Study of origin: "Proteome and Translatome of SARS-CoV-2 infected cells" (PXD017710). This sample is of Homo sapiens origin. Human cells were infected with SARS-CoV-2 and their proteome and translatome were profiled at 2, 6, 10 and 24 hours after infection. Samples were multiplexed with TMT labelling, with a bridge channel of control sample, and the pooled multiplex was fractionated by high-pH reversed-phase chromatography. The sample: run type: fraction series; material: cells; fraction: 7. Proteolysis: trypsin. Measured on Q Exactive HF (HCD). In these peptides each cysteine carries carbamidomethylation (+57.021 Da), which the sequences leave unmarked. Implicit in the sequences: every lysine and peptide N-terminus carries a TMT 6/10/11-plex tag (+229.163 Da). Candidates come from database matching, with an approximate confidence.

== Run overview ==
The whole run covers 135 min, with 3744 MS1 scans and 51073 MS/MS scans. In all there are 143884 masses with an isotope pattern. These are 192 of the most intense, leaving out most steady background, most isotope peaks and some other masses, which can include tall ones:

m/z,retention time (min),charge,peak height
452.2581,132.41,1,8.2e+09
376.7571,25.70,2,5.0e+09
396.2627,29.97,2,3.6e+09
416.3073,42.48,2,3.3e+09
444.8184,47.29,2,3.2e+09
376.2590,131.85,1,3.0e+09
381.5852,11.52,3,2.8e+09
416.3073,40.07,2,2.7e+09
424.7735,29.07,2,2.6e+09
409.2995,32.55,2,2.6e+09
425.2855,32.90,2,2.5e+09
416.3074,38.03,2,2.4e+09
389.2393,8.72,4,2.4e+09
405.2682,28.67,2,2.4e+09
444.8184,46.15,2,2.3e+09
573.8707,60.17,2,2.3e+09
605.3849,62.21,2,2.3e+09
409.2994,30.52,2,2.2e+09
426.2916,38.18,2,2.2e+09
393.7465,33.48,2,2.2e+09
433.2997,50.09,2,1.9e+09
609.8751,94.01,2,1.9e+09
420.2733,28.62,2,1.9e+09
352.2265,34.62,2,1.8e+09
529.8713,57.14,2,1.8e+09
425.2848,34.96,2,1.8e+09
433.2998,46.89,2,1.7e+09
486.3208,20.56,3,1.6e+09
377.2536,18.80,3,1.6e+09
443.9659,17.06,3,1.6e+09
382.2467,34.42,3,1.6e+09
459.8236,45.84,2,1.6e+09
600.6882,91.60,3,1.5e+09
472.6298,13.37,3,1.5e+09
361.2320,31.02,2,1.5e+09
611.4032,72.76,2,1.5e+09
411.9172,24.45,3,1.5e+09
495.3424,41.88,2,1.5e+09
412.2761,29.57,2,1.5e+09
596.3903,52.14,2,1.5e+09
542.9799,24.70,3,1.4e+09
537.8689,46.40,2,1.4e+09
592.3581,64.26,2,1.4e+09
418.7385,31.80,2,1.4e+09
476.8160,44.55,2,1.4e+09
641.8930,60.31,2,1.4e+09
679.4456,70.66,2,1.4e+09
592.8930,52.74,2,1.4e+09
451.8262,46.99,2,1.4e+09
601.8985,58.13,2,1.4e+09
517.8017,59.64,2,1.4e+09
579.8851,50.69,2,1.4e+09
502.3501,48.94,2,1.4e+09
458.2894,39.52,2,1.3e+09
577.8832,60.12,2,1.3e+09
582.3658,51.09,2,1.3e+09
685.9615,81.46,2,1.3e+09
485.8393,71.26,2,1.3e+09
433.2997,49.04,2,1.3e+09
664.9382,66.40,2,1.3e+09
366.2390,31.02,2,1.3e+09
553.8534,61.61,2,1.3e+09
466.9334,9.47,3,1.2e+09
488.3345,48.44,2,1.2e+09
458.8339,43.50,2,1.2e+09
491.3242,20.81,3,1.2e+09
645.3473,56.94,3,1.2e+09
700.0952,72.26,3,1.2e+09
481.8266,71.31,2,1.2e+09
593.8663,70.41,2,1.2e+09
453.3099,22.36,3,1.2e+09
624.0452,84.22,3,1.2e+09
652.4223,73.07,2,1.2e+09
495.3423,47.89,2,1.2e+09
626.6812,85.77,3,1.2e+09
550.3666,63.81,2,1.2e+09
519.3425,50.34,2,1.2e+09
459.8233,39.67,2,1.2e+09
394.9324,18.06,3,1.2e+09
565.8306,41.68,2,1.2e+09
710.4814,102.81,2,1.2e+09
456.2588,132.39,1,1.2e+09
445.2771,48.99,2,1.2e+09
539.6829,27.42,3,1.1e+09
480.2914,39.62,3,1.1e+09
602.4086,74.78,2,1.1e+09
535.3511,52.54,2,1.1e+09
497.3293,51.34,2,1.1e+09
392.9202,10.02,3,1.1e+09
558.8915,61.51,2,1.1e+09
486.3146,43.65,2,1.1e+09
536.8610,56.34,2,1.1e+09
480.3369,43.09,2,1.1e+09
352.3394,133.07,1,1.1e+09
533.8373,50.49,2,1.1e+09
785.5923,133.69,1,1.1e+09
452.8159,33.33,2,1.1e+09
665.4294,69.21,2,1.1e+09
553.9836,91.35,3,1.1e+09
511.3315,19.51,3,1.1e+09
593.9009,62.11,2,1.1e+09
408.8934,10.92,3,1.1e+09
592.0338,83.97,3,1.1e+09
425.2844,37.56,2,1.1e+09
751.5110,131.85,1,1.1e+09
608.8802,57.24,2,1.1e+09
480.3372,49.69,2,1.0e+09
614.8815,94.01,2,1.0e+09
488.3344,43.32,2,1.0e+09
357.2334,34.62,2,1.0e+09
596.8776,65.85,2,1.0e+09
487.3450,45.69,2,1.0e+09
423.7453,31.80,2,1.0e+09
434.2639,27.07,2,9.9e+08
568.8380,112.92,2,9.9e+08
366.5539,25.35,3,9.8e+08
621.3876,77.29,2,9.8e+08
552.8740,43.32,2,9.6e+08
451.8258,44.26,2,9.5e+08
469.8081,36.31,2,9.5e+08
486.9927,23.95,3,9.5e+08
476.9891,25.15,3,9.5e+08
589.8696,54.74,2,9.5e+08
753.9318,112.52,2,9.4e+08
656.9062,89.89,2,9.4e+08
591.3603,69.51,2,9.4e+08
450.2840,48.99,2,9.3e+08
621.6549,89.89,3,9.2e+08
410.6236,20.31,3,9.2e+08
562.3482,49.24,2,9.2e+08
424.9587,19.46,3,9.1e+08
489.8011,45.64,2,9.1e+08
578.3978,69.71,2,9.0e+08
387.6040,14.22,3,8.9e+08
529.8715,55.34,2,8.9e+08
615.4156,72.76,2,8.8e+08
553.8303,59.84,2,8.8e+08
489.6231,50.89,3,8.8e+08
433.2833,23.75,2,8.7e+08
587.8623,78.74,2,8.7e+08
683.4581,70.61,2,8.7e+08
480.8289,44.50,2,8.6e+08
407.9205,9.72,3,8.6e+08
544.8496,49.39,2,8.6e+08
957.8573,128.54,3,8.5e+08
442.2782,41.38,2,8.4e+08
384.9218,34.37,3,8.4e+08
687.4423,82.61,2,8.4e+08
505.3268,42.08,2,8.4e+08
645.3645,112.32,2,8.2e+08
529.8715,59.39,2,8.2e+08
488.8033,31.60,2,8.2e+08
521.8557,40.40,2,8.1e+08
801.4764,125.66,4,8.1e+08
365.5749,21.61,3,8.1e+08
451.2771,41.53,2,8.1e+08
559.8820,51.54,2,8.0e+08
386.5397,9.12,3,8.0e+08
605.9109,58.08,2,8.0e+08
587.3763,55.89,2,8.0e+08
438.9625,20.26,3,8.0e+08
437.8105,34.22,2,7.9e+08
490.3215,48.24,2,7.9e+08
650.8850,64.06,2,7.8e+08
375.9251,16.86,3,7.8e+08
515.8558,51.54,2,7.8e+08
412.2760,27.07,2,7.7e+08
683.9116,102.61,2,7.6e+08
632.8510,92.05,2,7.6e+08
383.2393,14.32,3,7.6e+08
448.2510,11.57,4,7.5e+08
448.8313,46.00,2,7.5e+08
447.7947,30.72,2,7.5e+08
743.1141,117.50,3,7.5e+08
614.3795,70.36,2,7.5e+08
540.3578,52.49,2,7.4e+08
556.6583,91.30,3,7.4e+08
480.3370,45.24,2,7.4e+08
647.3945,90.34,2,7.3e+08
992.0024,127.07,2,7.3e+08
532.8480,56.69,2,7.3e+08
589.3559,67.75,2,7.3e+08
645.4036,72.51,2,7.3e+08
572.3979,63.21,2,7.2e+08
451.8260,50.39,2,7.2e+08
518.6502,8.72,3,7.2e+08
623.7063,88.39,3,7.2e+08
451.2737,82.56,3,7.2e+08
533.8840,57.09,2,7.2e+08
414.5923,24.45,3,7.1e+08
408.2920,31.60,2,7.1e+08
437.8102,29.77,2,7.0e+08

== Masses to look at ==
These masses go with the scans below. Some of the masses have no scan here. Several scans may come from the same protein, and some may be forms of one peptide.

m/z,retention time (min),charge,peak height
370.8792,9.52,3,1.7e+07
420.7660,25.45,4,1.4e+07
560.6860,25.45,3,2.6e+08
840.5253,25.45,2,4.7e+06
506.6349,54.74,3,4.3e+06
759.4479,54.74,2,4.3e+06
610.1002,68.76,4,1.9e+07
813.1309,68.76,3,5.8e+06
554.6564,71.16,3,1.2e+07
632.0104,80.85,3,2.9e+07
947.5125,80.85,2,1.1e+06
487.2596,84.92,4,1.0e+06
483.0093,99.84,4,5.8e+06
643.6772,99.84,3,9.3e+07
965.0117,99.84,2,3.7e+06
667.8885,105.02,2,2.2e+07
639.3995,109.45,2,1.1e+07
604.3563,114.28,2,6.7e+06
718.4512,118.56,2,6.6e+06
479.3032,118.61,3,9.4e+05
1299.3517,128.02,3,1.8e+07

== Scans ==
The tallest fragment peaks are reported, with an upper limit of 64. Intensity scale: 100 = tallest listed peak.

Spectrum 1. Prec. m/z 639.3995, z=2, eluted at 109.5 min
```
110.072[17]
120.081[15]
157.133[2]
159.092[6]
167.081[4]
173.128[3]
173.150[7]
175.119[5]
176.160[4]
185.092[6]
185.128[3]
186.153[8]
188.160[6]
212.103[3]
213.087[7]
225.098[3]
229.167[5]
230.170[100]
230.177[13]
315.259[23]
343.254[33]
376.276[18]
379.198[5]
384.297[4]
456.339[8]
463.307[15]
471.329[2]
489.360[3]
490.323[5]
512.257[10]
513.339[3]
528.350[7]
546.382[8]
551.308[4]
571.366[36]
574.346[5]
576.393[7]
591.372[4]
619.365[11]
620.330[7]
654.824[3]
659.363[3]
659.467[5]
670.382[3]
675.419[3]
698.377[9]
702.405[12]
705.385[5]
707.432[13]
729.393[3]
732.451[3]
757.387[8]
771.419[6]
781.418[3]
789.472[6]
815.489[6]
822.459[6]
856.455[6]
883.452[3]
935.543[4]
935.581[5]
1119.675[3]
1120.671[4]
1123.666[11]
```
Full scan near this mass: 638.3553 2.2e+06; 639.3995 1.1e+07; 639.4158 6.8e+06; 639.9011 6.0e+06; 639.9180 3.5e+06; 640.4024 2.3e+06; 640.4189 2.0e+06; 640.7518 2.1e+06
First choice: LLDMLSK - 99%
Annotated peaks:
376.276 → y1 +K
463.307 → y2 +S
576.393 → y3 +L
707.432 → y4 +M
822.459 → y5 +D
935.543 → y6 +L
343.254 → b1 +L
456.339 → b2 +L
571.366 → b3 +D
702.405 → b4 +M
815.489 → b5 +L
315.259 → a1
230.170 → whole tag
Probably co-isolated: IFELGLK, 2+, precursor 639.42. Ions: y2 489.360, b2 490.323, y3 546.382, b3 619.365, y4 659.467, b4 732.451, b5 789.472, y6 935.581

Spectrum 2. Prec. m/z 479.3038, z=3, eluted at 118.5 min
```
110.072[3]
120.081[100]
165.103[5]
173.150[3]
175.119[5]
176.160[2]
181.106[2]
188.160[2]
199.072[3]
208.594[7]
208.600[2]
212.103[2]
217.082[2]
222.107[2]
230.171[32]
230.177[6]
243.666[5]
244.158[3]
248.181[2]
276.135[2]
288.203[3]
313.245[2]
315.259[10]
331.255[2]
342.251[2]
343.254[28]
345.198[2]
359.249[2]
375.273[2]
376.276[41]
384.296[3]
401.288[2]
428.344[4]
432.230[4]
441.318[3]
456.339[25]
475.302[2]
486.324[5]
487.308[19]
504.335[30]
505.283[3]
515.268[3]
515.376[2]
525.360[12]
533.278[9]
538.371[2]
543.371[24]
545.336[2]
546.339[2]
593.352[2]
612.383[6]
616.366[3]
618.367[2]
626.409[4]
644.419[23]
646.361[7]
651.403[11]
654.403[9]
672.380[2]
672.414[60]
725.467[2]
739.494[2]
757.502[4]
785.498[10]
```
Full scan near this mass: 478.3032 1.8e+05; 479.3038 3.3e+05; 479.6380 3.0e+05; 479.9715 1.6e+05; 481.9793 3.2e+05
First choice: LISELFQK - 99%
Annotated peaks:
376.276 → y1 +K
504.335 → y2 +Q
651.403 → y3 +F
343.254 → b1 +L
456.339 → b2 +I
543.371 → b3 +S
672.414 → b4 +E
785.498 → b5 +L
359.249 → y1-NH3
486.324 → y2-H2O
487.308 → y2-NH3
244.158 → y2-NH3^2+
525.360 → b3-H2O
654.403 → b4-H2O
315.259 → a1
428.344 → a2
515.376 → a3
644.419 → a4
757.502 → a5
199.072 → int SE-H2O
217.082 → int SE
276.135 → int FQ
120.081 → immonium F
230.171 → whole tag

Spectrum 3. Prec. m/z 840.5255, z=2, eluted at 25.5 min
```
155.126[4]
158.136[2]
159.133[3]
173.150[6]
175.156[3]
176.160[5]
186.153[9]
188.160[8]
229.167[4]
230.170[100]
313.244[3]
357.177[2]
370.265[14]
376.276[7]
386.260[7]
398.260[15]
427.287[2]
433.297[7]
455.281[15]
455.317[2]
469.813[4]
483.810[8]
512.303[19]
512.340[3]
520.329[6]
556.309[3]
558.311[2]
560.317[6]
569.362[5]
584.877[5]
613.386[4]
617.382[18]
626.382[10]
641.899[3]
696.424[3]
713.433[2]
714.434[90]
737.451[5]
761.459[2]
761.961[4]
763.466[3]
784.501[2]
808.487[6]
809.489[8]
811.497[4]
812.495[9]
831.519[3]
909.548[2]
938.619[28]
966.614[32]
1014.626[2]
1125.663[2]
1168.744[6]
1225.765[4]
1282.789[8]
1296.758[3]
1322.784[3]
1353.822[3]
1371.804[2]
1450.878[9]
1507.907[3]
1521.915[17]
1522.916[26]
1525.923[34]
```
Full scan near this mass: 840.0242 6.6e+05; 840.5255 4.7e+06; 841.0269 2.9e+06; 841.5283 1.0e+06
First choice: PAGGPKPPSGK - 99%
Annotated peaks:
376.276 → y1 +K
433.297 → y2 +G
520.329 → y3 +S
617.382 → y4 +P
714.434 → y5 +P
1168.744 → y7 +PK
584.877 → y7^2+
1225.765 → y8 +G
613.386 → y8^2+
1282.789 → y9 +G
641.899 → y9^2+
1353.822 → y10 +A
398.260 → b2 +PA
455.281 → b3 +G
512.303 → b4 +G
966.614 → b6 +PK
483.810 → b6^2+
696.424 → y5-H2O
370.265 → a2
427.287 → a3
938.619 → a6
831.519 → prec-H2O^2+
455.317 → int PK
512.340 → int GPK
569.362 → int GGPK
230.170 → whole tag

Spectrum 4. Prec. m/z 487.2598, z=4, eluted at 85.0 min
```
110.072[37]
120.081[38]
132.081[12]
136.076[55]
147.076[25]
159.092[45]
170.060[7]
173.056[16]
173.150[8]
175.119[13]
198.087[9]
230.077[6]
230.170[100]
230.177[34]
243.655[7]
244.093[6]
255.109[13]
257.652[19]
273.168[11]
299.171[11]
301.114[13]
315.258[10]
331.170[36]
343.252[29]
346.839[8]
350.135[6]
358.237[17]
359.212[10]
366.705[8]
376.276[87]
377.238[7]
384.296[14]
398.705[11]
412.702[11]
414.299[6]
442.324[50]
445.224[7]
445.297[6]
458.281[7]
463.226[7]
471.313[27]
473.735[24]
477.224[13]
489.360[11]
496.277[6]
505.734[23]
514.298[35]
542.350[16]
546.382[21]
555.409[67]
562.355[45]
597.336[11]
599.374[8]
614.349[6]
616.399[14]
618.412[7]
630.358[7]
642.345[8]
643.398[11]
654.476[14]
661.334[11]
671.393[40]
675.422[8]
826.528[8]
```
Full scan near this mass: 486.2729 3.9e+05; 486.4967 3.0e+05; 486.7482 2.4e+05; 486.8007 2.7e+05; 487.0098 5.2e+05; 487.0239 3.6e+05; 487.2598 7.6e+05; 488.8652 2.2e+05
First choice: FHM[Oxidation]YEGYPLWK as its M+1 isotope - 99%
Annotated peaks:
376.276 → y1 +K
562.355 → y2 +W
377.238 → b1 +F
514.298 → b2 +H
257.652 → b2^2+
661.334 → b3 +M[Oxidation]
331.170 → b3^2+
412.702 → b4^2+ +Y
477.224 → b5^2+ +E
505.734 → b6^2+ +G
273.168 → y2-NH3^2+
597.336 → b3-CH4SO
350.135 → int YEG
110.072 → immonium H
120.081 → immonium F
136.076 → immonium Y
159.092 → immonium W
230.170 → whole tag

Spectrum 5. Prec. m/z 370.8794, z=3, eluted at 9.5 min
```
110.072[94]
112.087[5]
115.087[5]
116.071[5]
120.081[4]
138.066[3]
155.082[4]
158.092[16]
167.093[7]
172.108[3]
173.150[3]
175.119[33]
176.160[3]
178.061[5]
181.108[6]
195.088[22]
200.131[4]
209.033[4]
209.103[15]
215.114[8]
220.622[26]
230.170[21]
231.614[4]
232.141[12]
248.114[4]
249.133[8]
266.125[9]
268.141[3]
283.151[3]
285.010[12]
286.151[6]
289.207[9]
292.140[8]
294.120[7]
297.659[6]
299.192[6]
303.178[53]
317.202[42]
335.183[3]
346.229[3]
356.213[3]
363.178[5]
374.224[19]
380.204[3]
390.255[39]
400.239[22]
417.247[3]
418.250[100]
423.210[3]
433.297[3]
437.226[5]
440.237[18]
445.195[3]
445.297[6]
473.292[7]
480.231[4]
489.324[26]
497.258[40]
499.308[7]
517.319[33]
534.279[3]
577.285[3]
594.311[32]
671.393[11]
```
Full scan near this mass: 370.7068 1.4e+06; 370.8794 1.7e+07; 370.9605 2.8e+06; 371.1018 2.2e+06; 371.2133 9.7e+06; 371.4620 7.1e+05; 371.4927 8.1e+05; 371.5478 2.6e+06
First choice: STVPGHAGR - 99%
Annotated peaks:
175.119 → y1 +R
232.141 → y2 +G
303.178 → y3 +A
440.237 → y4 +H
220.622 → y4^2+
497.258 → y5 +G
249.133 → y5^2+
594.311 → y6 +P
297.659 → y6^2+
317.202 → b1 +S
418.250 → b2 +T
517.319 → b3 +V
671.393 → b5 +PG
158.092 → y1-NH3
215.114 → y2-NH3
286.151 → y3-NH3
423.210 → y4-NH3
480.231 → y5-NH3
577.285 → y6-NH3
400.239 → b2-H2O
499.308 → b3-H2O
289.207 → a1
390.255 → a2
489.324 → a3
155.082 → int PG
167.093 → int GH-CO
181.108 → int HA-CO
195.088 → int GH
209.103 → int HA
266.125 → int GHA
292.140 → int PGH
363.178 → int PGHA
110.072 → immonium H
112.087 → immonium R-NH3
230.170 → whole tag

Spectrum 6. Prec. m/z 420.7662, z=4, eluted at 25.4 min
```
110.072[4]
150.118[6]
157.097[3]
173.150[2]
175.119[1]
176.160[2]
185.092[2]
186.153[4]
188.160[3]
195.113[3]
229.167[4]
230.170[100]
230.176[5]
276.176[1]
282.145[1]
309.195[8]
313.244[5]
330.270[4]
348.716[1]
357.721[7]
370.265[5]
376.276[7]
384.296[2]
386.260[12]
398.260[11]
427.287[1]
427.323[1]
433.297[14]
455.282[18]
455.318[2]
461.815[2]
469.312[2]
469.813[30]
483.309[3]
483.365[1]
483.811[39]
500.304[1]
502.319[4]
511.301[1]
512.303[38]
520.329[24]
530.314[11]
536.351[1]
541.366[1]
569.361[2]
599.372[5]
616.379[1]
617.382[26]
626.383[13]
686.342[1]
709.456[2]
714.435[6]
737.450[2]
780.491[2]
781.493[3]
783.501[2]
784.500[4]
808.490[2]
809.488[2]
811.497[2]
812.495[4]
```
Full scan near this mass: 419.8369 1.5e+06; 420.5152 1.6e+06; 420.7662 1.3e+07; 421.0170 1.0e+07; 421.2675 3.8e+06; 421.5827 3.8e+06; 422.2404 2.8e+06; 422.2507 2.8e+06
Same neutral mass as scan 3, at another charge and at about the same time. The peaks in common include that scan's b3, b4, b6^2+, y1, y2, y3, y4 and y5.
First choice: PAGGPKPPSGK - 99%
Annotated peaks:
376.276 → y1 +K
433.297 → y2 +G
520.329 → y3 +S
617.382 → y4 +P
309.195 → y4^2+
714.435 → y5 +P
357.721 → y5^2+
536.351 → y6^2+ +K
398.260 → b2 +PA
455.282 → b3 +G
512.303 → b4 +G
483.811 → b6^2+ +PK
502.319 → y3-H2O
599.372 → y4-H2O
348.716 → y5-H2O^2+
370.265 → a2
427.287 → a3
157.097 → int PS-CO
185.092 → int PS
195.113 → int PP
282.145 → int PPS
427.323 → int PK-CO
455.318 → int PK
569.361 → int GGPK
230.170 → whole tag

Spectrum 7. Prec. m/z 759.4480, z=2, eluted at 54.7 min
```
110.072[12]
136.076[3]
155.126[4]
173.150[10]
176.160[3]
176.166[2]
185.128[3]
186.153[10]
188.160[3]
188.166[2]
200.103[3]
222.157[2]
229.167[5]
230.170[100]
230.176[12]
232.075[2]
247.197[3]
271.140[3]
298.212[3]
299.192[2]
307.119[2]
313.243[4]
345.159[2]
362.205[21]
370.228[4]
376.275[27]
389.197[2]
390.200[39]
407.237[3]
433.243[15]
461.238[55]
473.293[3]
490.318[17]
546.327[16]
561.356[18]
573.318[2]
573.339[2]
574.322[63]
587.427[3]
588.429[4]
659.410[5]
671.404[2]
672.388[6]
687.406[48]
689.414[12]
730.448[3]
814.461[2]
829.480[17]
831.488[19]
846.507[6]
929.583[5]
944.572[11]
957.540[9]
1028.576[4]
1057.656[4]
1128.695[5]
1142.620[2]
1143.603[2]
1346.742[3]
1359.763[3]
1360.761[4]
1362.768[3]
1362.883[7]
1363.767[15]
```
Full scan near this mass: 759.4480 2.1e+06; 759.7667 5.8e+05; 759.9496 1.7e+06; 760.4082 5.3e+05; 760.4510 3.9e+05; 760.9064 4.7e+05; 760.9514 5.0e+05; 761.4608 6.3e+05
First choice: CALLAAQANK - 99%
Annotated peaks:
376.275 → y1 +K
490.318 → y2 +N
561.356 → y3 +A
689.414 → y4 +Q
831.488 → y6 +AA
944.572 → y7 +L
1057.656 → y8 +L
1128.695 → y9 +A
390.200 → b1 +C
461.238 → b2 +A
574.322 → b3 +L
687.406 → b4 +L
829.480 → b6 +AA
957.540 → b7 +Q
1028.576 → b8 +A
1142.620 → b9 +N
473.293 → y2-NH3
671.404 → y4-H2O
672.388 → y4-NH3
814.461 → y6-NH3
362.205 → a1
433.243 → a2
546.327 → a3
659.410 → a4
185.128 → int AL
200.103 → int AQ
271.140 → int AAQ
298.212 → int ALL
230.170 → whole tag

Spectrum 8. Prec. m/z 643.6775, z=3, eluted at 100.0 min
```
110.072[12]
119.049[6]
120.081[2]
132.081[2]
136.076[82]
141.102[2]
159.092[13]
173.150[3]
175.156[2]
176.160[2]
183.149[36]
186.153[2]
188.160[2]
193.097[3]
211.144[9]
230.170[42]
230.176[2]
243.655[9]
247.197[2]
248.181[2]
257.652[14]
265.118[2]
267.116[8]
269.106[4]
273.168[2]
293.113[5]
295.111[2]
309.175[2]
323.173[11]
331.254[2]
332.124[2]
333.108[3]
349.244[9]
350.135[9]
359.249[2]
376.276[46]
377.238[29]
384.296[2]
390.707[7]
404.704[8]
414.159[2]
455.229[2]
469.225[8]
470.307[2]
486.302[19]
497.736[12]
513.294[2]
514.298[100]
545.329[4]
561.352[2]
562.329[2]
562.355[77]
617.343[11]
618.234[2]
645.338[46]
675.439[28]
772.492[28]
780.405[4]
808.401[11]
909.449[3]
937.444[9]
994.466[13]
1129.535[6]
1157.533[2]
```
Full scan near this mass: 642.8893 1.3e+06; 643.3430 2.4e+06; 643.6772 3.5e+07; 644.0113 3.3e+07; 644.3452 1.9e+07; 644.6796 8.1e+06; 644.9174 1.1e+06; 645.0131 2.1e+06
First choice: FHMYEGYPLWK - 99%
Annotated peaks:
376.276 → y1 +K
562.355 → y2 +W
675.439 → y3 +L
772.492 → y4 +P
377.238 → b1 +F
514.298 → b2 +H
257.652 → b2^2+
645.338 → b3 +M
323.173 → b3^2+
808.401 → b4 +Y
404.704 → b4^2+
937.444 → b5 +E
469.225 → b5^2+
994.466 → b6 +G
497.736 → b6^2+
1157.533 → b7 +Y
359.249 → y1-NH3
545.329 → y2-NH3
273.168 → y2-NH3^2+
349.244 → a1
486.302 → a2
617.343 → a3
780.405 → a4
909.449 → a5
1129.535 → a7
183.149 → int PL-CO
211.144 → int PL
265.118 → int YE-CO
267.116 → int MY-CO
269.106 → int HM
293.113 → int YE
295.111 → int MY
332.124 → int YEG-H2O
350.135 → int YEG
110.072 → immonium H
120.081 → immonium F
136.076 → immonium Y
159.092 → immonium W
230.170 → whole tag

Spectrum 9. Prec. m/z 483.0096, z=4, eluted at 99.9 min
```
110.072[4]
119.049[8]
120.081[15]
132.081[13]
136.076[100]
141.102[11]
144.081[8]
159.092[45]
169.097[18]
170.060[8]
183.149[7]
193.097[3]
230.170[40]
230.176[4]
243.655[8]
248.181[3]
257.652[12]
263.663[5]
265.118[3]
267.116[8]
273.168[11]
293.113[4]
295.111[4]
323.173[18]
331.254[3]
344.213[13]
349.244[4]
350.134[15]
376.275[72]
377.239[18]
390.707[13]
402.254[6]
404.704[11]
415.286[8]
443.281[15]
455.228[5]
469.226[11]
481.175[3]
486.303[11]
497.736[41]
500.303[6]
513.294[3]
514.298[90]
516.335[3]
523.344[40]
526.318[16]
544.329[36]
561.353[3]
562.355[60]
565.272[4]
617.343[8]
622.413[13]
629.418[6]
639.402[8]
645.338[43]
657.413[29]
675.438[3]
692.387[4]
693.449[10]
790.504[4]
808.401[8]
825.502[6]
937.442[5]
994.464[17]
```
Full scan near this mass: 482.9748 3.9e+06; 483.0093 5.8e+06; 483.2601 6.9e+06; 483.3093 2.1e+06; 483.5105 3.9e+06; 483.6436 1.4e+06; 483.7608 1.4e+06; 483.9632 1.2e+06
Same neutral mass as scan 8, in a different charge state and at about the same time. Shared peaks include scan 8's b4^2+, b5, b5^2+, b6, b6^2+, y1, y2 and y3.
First choice: FHMYEGYPLWK - 99%
Annotated peaks:
376.275 → y1 +K
562.355 → y2 +W
675.438 → y3 +L
377.239 → b1 +F
514.298 → b2 +H
257.652 → b2^2+
645.338 → b3 +M
323.173 → b3^2+
808.401 → b4 +Y
404.704 → b4^2+
937.442 → b5 +E
469.226 → b5^2+
994.464 → b6 +G
497.736 → b6^2+
273.168 → y2-NH3^2+
349.244 → a1
486.303 → a2
617.343 → a3
265.118 → int YE-CO
267.116 → int MY-CO
293.113 → int YE
295.111 → int MY
350.134 → int YEG
481.175 → int MYEG
110.072 → immonium H
120.081 → immonium F
136.076 → immonium Y
159.092 → immonium W
230.170 → whole tag
Probably co-isolated: NVTLPAVFK, 3+, precursor 482.97. Ions: b2 443.281, y2 523.344, b3 544.329, y3 622.413, b4 657.413, y4 693.449, y5 790.504, b6 825.502

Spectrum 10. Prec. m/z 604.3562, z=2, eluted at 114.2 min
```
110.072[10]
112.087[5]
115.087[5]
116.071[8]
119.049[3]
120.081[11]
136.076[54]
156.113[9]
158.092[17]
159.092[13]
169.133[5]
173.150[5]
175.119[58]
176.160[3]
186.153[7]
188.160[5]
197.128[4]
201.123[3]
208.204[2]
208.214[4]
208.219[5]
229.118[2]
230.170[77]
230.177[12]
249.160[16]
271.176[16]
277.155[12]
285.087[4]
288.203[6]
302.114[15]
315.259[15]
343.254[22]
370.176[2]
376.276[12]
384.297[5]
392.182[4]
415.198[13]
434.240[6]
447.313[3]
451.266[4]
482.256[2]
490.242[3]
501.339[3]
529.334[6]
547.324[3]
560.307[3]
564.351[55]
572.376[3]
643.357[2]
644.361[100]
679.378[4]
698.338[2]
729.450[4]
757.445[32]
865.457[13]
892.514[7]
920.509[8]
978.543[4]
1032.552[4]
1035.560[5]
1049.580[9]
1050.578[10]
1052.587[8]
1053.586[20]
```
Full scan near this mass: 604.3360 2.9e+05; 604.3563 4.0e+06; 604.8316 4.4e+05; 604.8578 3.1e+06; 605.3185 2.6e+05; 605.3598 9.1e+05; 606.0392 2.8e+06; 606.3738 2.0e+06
First choice: LWDLYLR - 99%
Annotated peaks:
175.119 → y1 +R
288.203 → y2 +L
451.266 → y3 +Y
564.351 → y4 +L
679.378 → y5 +D
865.457 → y6 +W
343.254 → b1 +L
529.334 → b2 +W
644.361 → b3 +D
757.445 → b4 +L
920.509 → b5 +Y
158.092 → y1-NH3
271.176 → y2-NH3
434.240 → y3-NH3
547.324 → y4-NH3
315.259 → a1
501.339 → a2
729.450 → a4
892.514 → a5
201.123 → int DL-CO
229.118 → int DL
249.160 → int LY-CO
277.155 → int LY
302.114 → int WD
392.182 → int DLY
415.198 → int WDL
112.087 → immonium R-NH3
136.076 → immonium Y
159.092 → immonium W
230.170 → whole tag

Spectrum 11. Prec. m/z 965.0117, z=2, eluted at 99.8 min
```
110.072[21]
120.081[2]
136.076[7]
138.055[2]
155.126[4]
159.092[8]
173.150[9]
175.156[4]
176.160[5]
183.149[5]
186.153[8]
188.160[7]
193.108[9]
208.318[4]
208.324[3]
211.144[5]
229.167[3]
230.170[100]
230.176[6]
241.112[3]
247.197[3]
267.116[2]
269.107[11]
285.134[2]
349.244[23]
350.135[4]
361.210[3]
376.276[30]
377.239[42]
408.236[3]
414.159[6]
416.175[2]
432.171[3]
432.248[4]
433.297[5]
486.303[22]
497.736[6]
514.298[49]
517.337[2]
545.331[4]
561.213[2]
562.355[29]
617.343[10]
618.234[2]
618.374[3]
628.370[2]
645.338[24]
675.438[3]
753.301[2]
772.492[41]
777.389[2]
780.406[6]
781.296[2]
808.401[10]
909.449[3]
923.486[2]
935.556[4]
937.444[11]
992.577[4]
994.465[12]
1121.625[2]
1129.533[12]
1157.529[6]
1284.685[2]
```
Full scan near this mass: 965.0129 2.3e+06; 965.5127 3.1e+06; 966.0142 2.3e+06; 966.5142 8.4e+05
Same neutral mass as scan 9, at another charge and at about the same time. Shared peaks include that scan's b3, b4, b5, b6, b6^2+, y1, y2 and y3.
First choice: FHMYEGYPLWK - 99%
Annotated peaks:
376.276 → y1 +K
562.355 → y2 +W
675.438 → y3 +L
772.492 → y4 +P
935.556 → y5 +Y
992.577 → y6 +G
1121.625 → y7 +E
1284.685 → y8 +Y
377.239 → b1 +F
514.298 → b2 +H
645.338 → b3 +M
808.401 → b4 +Y
937.444 → b5 +E
994.465 → b6 +G
497.736 → b6^2+
1157.529 → b7 +Y
545.331 → y2-NH3
349.244 → a1
486.303 → a2
617.343 → a3
780.406 → a4
909.449 → a5
1129.533 → a7
183.149 → int PL-CO
211.144 → int PL
241.112 → int HM-CO
269.107 → int HM
350.135 → int YEG
432.171 → int HMY
561.213 → int HMYE
110.072 → immonium H
120.081 → immonium F
136.076 → immonium Y
159.092 → immonium W
230.170 → whole tag

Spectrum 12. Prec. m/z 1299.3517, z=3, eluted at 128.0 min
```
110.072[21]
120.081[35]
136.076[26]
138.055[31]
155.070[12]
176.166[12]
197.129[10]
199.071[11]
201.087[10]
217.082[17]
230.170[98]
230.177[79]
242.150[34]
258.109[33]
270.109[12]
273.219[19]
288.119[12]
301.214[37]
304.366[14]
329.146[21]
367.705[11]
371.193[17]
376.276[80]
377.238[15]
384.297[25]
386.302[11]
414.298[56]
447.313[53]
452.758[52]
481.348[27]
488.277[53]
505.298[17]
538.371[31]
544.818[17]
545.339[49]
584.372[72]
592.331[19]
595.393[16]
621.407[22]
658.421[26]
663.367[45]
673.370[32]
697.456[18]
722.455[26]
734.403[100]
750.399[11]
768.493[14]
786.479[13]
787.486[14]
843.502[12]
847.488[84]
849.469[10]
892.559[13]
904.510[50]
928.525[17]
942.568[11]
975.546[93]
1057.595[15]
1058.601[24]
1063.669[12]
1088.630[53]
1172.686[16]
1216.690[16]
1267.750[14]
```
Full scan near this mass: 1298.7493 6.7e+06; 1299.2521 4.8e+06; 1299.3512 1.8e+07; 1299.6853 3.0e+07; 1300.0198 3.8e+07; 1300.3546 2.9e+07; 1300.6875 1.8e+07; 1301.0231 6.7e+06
First choice: FQSAAIGALQEASEAYLVGLFEDTNLCAIHAK - 99%
Annotated peaks:
376.276 → y1 +K
447.313 → y2 +A
584.372 → y3 +H
697.456 → y4 +I
768.493 → y5 +A
928.525 → y6 +C
377.238 → b1 +F
505.298 → b2 +Q
592.331 → b3 +S
663.367 → b4 +A
734.403 → b5 +A
847.488 → b6 +I
904.510 → b7 +G
975.546 → b8 +A
1088.630 → b9 +L
1216.690 → b10 +Q
199.071 → int SE-H2O
201.087 → int EA
217.082 → int SE
242.150 → int LQ
258.109 → int QE
270.109 → int EAS-H2O
288.119 → int EAS
329.146 → int QEA
371.193 → int LQE
110.072 → immonium H
120.081 → immonium F
136.076 → immonium Y
230.170 → whole tag

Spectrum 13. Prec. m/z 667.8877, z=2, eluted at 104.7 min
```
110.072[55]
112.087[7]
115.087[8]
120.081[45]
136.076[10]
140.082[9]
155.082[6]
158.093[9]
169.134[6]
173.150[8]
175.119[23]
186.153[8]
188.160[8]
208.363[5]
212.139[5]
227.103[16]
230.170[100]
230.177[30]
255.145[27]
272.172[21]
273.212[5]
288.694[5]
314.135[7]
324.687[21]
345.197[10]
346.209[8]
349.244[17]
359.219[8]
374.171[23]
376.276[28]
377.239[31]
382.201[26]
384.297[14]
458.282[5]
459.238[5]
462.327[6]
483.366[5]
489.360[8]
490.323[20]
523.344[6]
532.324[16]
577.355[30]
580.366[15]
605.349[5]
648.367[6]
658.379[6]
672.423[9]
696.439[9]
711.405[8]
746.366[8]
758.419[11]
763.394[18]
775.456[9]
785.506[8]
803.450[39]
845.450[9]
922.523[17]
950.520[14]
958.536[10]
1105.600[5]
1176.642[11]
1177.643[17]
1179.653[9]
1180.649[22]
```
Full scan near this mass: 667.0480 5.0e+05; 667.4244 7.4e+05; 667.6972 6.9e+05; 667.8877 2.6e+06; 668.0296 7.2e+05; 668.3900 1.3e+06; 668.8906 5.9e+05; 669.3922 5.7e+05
First choice: FLSPEFIPR - 99%
Annotated peaks:
175.119 → y1 +R
272.172 → y2 +P
532.324 → y4 +FI
758.419 → y6 +PE
845.450 → y7 +S
958.536 → y8 +L
377.239 → b1 +F
490.323 → b2 +L
577.355 → b3 +S
803.450 → b5 +PE
950.520 → b6 +F
158.093 → y1-NH3
255.145 → y2-NH3
349.244 → a1
462.327 → a2
775.456 → a5
922.523 → a6
314.135 → int SPE
374.171 → int PEF
112.087 → immonium R-NH3
120.081 → immonium F
230.170 → whole tag

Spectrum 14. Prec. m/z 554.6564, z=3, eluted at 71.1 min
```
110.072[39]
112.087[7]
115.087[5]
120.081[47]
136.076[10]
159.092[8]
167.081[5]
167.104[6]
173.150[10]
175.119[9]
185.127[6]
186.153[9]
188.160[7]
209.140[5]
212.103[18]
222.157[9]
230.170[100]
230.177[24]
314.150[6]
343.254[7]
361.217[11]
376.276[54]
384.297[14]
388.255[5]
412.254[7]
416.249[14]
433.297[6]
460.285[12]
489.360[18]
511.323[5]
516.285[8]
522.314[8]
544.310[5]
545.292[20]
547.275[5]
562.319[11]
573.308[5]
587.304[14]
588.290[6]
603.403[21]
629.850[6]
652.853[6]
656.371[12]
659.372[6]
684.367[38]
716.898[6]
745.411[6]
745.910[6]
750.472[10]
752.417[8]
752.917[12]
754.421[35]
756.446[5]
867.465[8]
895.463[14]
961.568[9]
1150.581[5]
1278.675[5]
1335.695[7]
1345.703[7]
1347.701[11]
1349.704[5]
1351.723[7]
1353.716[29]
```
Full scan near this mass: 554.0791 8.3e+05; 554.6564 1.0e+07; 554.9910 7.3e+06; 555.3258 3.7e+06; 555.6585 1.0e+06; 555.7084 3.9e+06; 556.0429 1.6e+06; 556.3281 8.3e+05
First choice: WERPNFNIK - 99%
Annotated peaks:
376.276 → y1 +K
489.360 → y2 +I
603.403 → y3 +N
750.472 → y4 +F
961.568 → y6 +PN
416.249 → b1 +W
545.292 → b2 +E
587.304 → b7^2+
684.367 → b3-NH3
895.463 → b5-NH3
388.255 → a1
112.087 → immonium R-NH3
120.081 → immonium F
159.092 → immonium W
230.170 → whole tag

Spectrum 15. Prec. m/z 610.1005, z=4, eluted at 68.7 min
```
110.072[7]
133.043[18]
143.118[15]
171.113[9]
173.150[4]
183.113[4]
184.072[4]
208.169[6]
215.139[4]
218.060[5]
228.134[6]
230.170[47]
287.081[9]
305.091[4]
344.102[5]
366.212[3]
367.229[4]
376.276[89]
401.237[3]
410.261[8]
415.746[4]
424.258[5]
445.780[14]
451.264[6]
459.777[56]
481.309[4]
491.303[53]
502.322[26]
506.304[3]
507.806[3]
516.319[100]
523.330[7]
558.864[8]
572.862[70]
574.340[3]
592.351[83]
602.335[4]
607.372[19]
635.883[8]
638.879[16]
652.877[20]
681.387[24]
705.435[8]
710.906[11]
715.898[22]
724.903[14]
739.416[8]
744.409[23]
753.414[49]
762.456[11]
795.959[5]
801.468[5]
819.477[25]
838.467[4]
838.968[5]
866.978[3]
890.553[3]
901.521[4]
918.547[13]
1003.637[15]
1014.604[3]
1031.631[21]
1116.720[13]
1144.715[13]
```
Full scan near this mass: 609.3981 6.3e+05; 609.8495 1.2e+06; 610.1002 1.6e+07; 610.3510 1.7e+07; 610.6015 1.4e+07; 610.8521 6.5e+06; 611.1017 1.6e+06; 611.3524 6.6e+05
First choice: HRPQVAIICGSGLGGLTDK - 99%
Annotated peaks:
376.276 → y1 +K
491.303 → y2 +D
592.351 → y3 +T
705.435 → y4 +L
762.456 → y5 +G
819.477 → y6 +G
367.229 → b1 +H
523.330 → b2 +R
424.258 → b5^2+ +PQV
918.547 → b6 +A
459.777 → b6^2+
1031.631 → b7 +I
516.319 → b7^2+
1144.715 → b8 +I
572.862 → b8^2+
652.877 → b9^2+ +C
681.387 → b10^2+ +G
724.903 → b11^2+ +S
753.414 → b12^2+ +G
838.467 → b14^2+ +LG
866.978 → b15^2+ +G
574.340 → y3-H2O
801.468 → y6-H2O
401.237 → y6-H2O^2+
506.304 → b2-NH3
366.212 → b4-NH3^2+
415.746 → b5-NH3^2+
901.521 → b6-NH3
451.264 → b6-NH3^2+
1014.604 → b7-NH3
507.806 → b7-NH3^2+
715.898 → b11-H2O^2+
744.409 → b12-H2O^2+
890.553 → a6
1003.637 → a7
1116.720 → a8
143.118 → int VA-CO
171.113 → int VA
215.139 → int LT
218.060 → int CG
228.134 → int QV
287.081 → int CGS-H2O
305.091 → int CGS
110.072 → immonium H
133.043 → immonium C(cam)
230.170 → whole tag
838.968 → b14^2+ iso1

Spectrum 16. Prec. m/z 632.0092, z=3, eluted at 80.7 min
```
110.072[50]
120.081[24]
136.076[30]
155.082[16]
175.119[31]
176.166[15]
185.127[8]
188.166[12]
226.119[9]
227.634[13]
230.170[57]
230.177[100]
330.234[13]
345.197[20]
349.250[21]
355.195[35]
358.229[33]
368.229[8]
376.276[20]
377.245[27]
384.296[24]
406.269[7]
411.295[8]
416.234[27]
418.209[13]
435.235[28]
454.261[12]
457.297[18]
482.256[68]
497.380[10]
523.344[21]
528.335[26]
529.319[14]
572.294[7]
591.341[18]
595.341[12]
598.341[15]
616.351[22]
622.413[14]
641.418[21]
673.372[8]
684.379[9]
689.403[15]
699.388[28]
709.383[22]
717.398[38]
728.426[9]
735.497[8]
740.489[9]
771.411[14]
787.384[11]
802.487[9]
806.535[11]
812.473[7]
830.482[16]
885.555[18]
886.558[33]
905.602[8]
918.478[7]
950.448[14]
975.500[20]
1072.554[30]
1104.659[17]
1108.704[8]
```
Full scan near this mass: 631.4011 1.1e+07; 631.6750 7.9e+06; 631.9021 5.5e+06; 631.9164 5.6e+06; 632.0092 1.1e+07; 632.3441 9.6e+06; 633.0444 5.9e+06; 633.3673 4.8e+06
First choice: DHINLPGFSGQNPLR - 99%
Annotated peaks:
175.119 → y1 +R
684.379 → y6
771.411 → y7 +S
918.478 → y8 +F
975.500 → y9 +G
1072.554 → y10 +P
345.197 → b1 +D
482.256 → b2 +H
595.341 → b3 +I
709.383 → b4 +N
355.195 → b4^2+
368.229 → y3-NH3
454.261 → a2
110.072 → immonium H
120.081 → immonium F
230.170 → whole tag
Probably co-isolated: GELSTLLYNTHPYR, 3+, precursor 631.67. Ions: b2 416.234, y3 435.235, b3 529.319, y4 572.294, b4 616.351, b5 717.398, y6 787.384, b6 830.482, y7 950.448

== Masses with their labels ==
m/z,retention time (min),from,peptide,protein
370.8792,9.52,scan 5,STVPGHAGR,PNP
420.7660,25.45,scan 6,PAGGPKPPSGK,CCT8
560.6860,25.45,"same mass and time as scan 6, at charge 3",PAGGPKPPSGK,CCT8
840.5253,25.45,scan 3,PAGGPKPPSGK,CCT8
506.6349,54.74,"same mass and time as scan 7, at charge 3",CALLAAQANK,ANKFY1
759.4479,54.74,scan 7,CALLAAQANK,ANKFY1
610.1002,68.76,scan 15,HRPQVAIICGSGLGGLTDK,PNP
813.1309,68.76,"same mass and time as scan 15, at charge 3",HRPQVAIICGSGLGGLTDK,PNP
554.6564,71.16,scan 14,WERPNFNIK,MRPL19
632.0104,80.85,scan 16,DHINLPGFSGQNPLR,PNP
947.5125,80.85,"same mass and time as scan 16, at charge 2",DHINLPGFSGQNPLR,PNP
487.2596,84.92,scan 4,FHM[Oxidation]YEGYPLWK as its M+1 isotope,PNP
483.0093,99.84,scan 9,FHMYEGYPLWK,PNP
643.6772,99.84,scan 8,FHMYEGYPLWK,PNP
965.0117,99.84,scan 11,FHMYEGYPLWK,PNP
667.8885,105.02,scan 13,FLSPEFIPR,MRPL19
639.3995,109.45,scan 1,LLDMLSK,ANKFY1
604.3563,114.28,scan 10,LWDLYLR,PBRM1
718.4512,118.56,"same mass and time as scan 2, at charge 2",LISELFQK,PBRM1
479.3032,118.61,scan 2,LISELFQK,PBRM1
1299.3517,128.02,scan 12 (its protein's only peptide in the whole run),FQSAAIGALQEASEAYLVGLFEDTNLCAIHAK,H3-3A (rests on one peptide)

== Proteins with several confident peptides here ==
- Scans 1 and 7: 2 peptides of Rabankyrin-5 (ANKFY1, Q9P2R3). These scans cover residues 34-43 and 1094-1100 of its 1169 residues.
- Scans 2 and 10: 2 peptides of Protein polybromo-1 (PBRM1, Q86U86). These scans cover residues 140-146 and 203-210 of its 1689 residues.
- Scans 4, 5, 8, 9, 11, 15 and 16: 4 peptides of Purine nucleoside phosphorylase (PNP, P00491). These scans cover residues 23-41, 59-67, 85-95 and 134-148 of its 289 residues.
- Scans 13 and 14: 2 peptides of Large ribosomal subunit protein bL19m (MRPL19, P49406). These scans cover residues 75-83 and 233-241 of its 292 residues.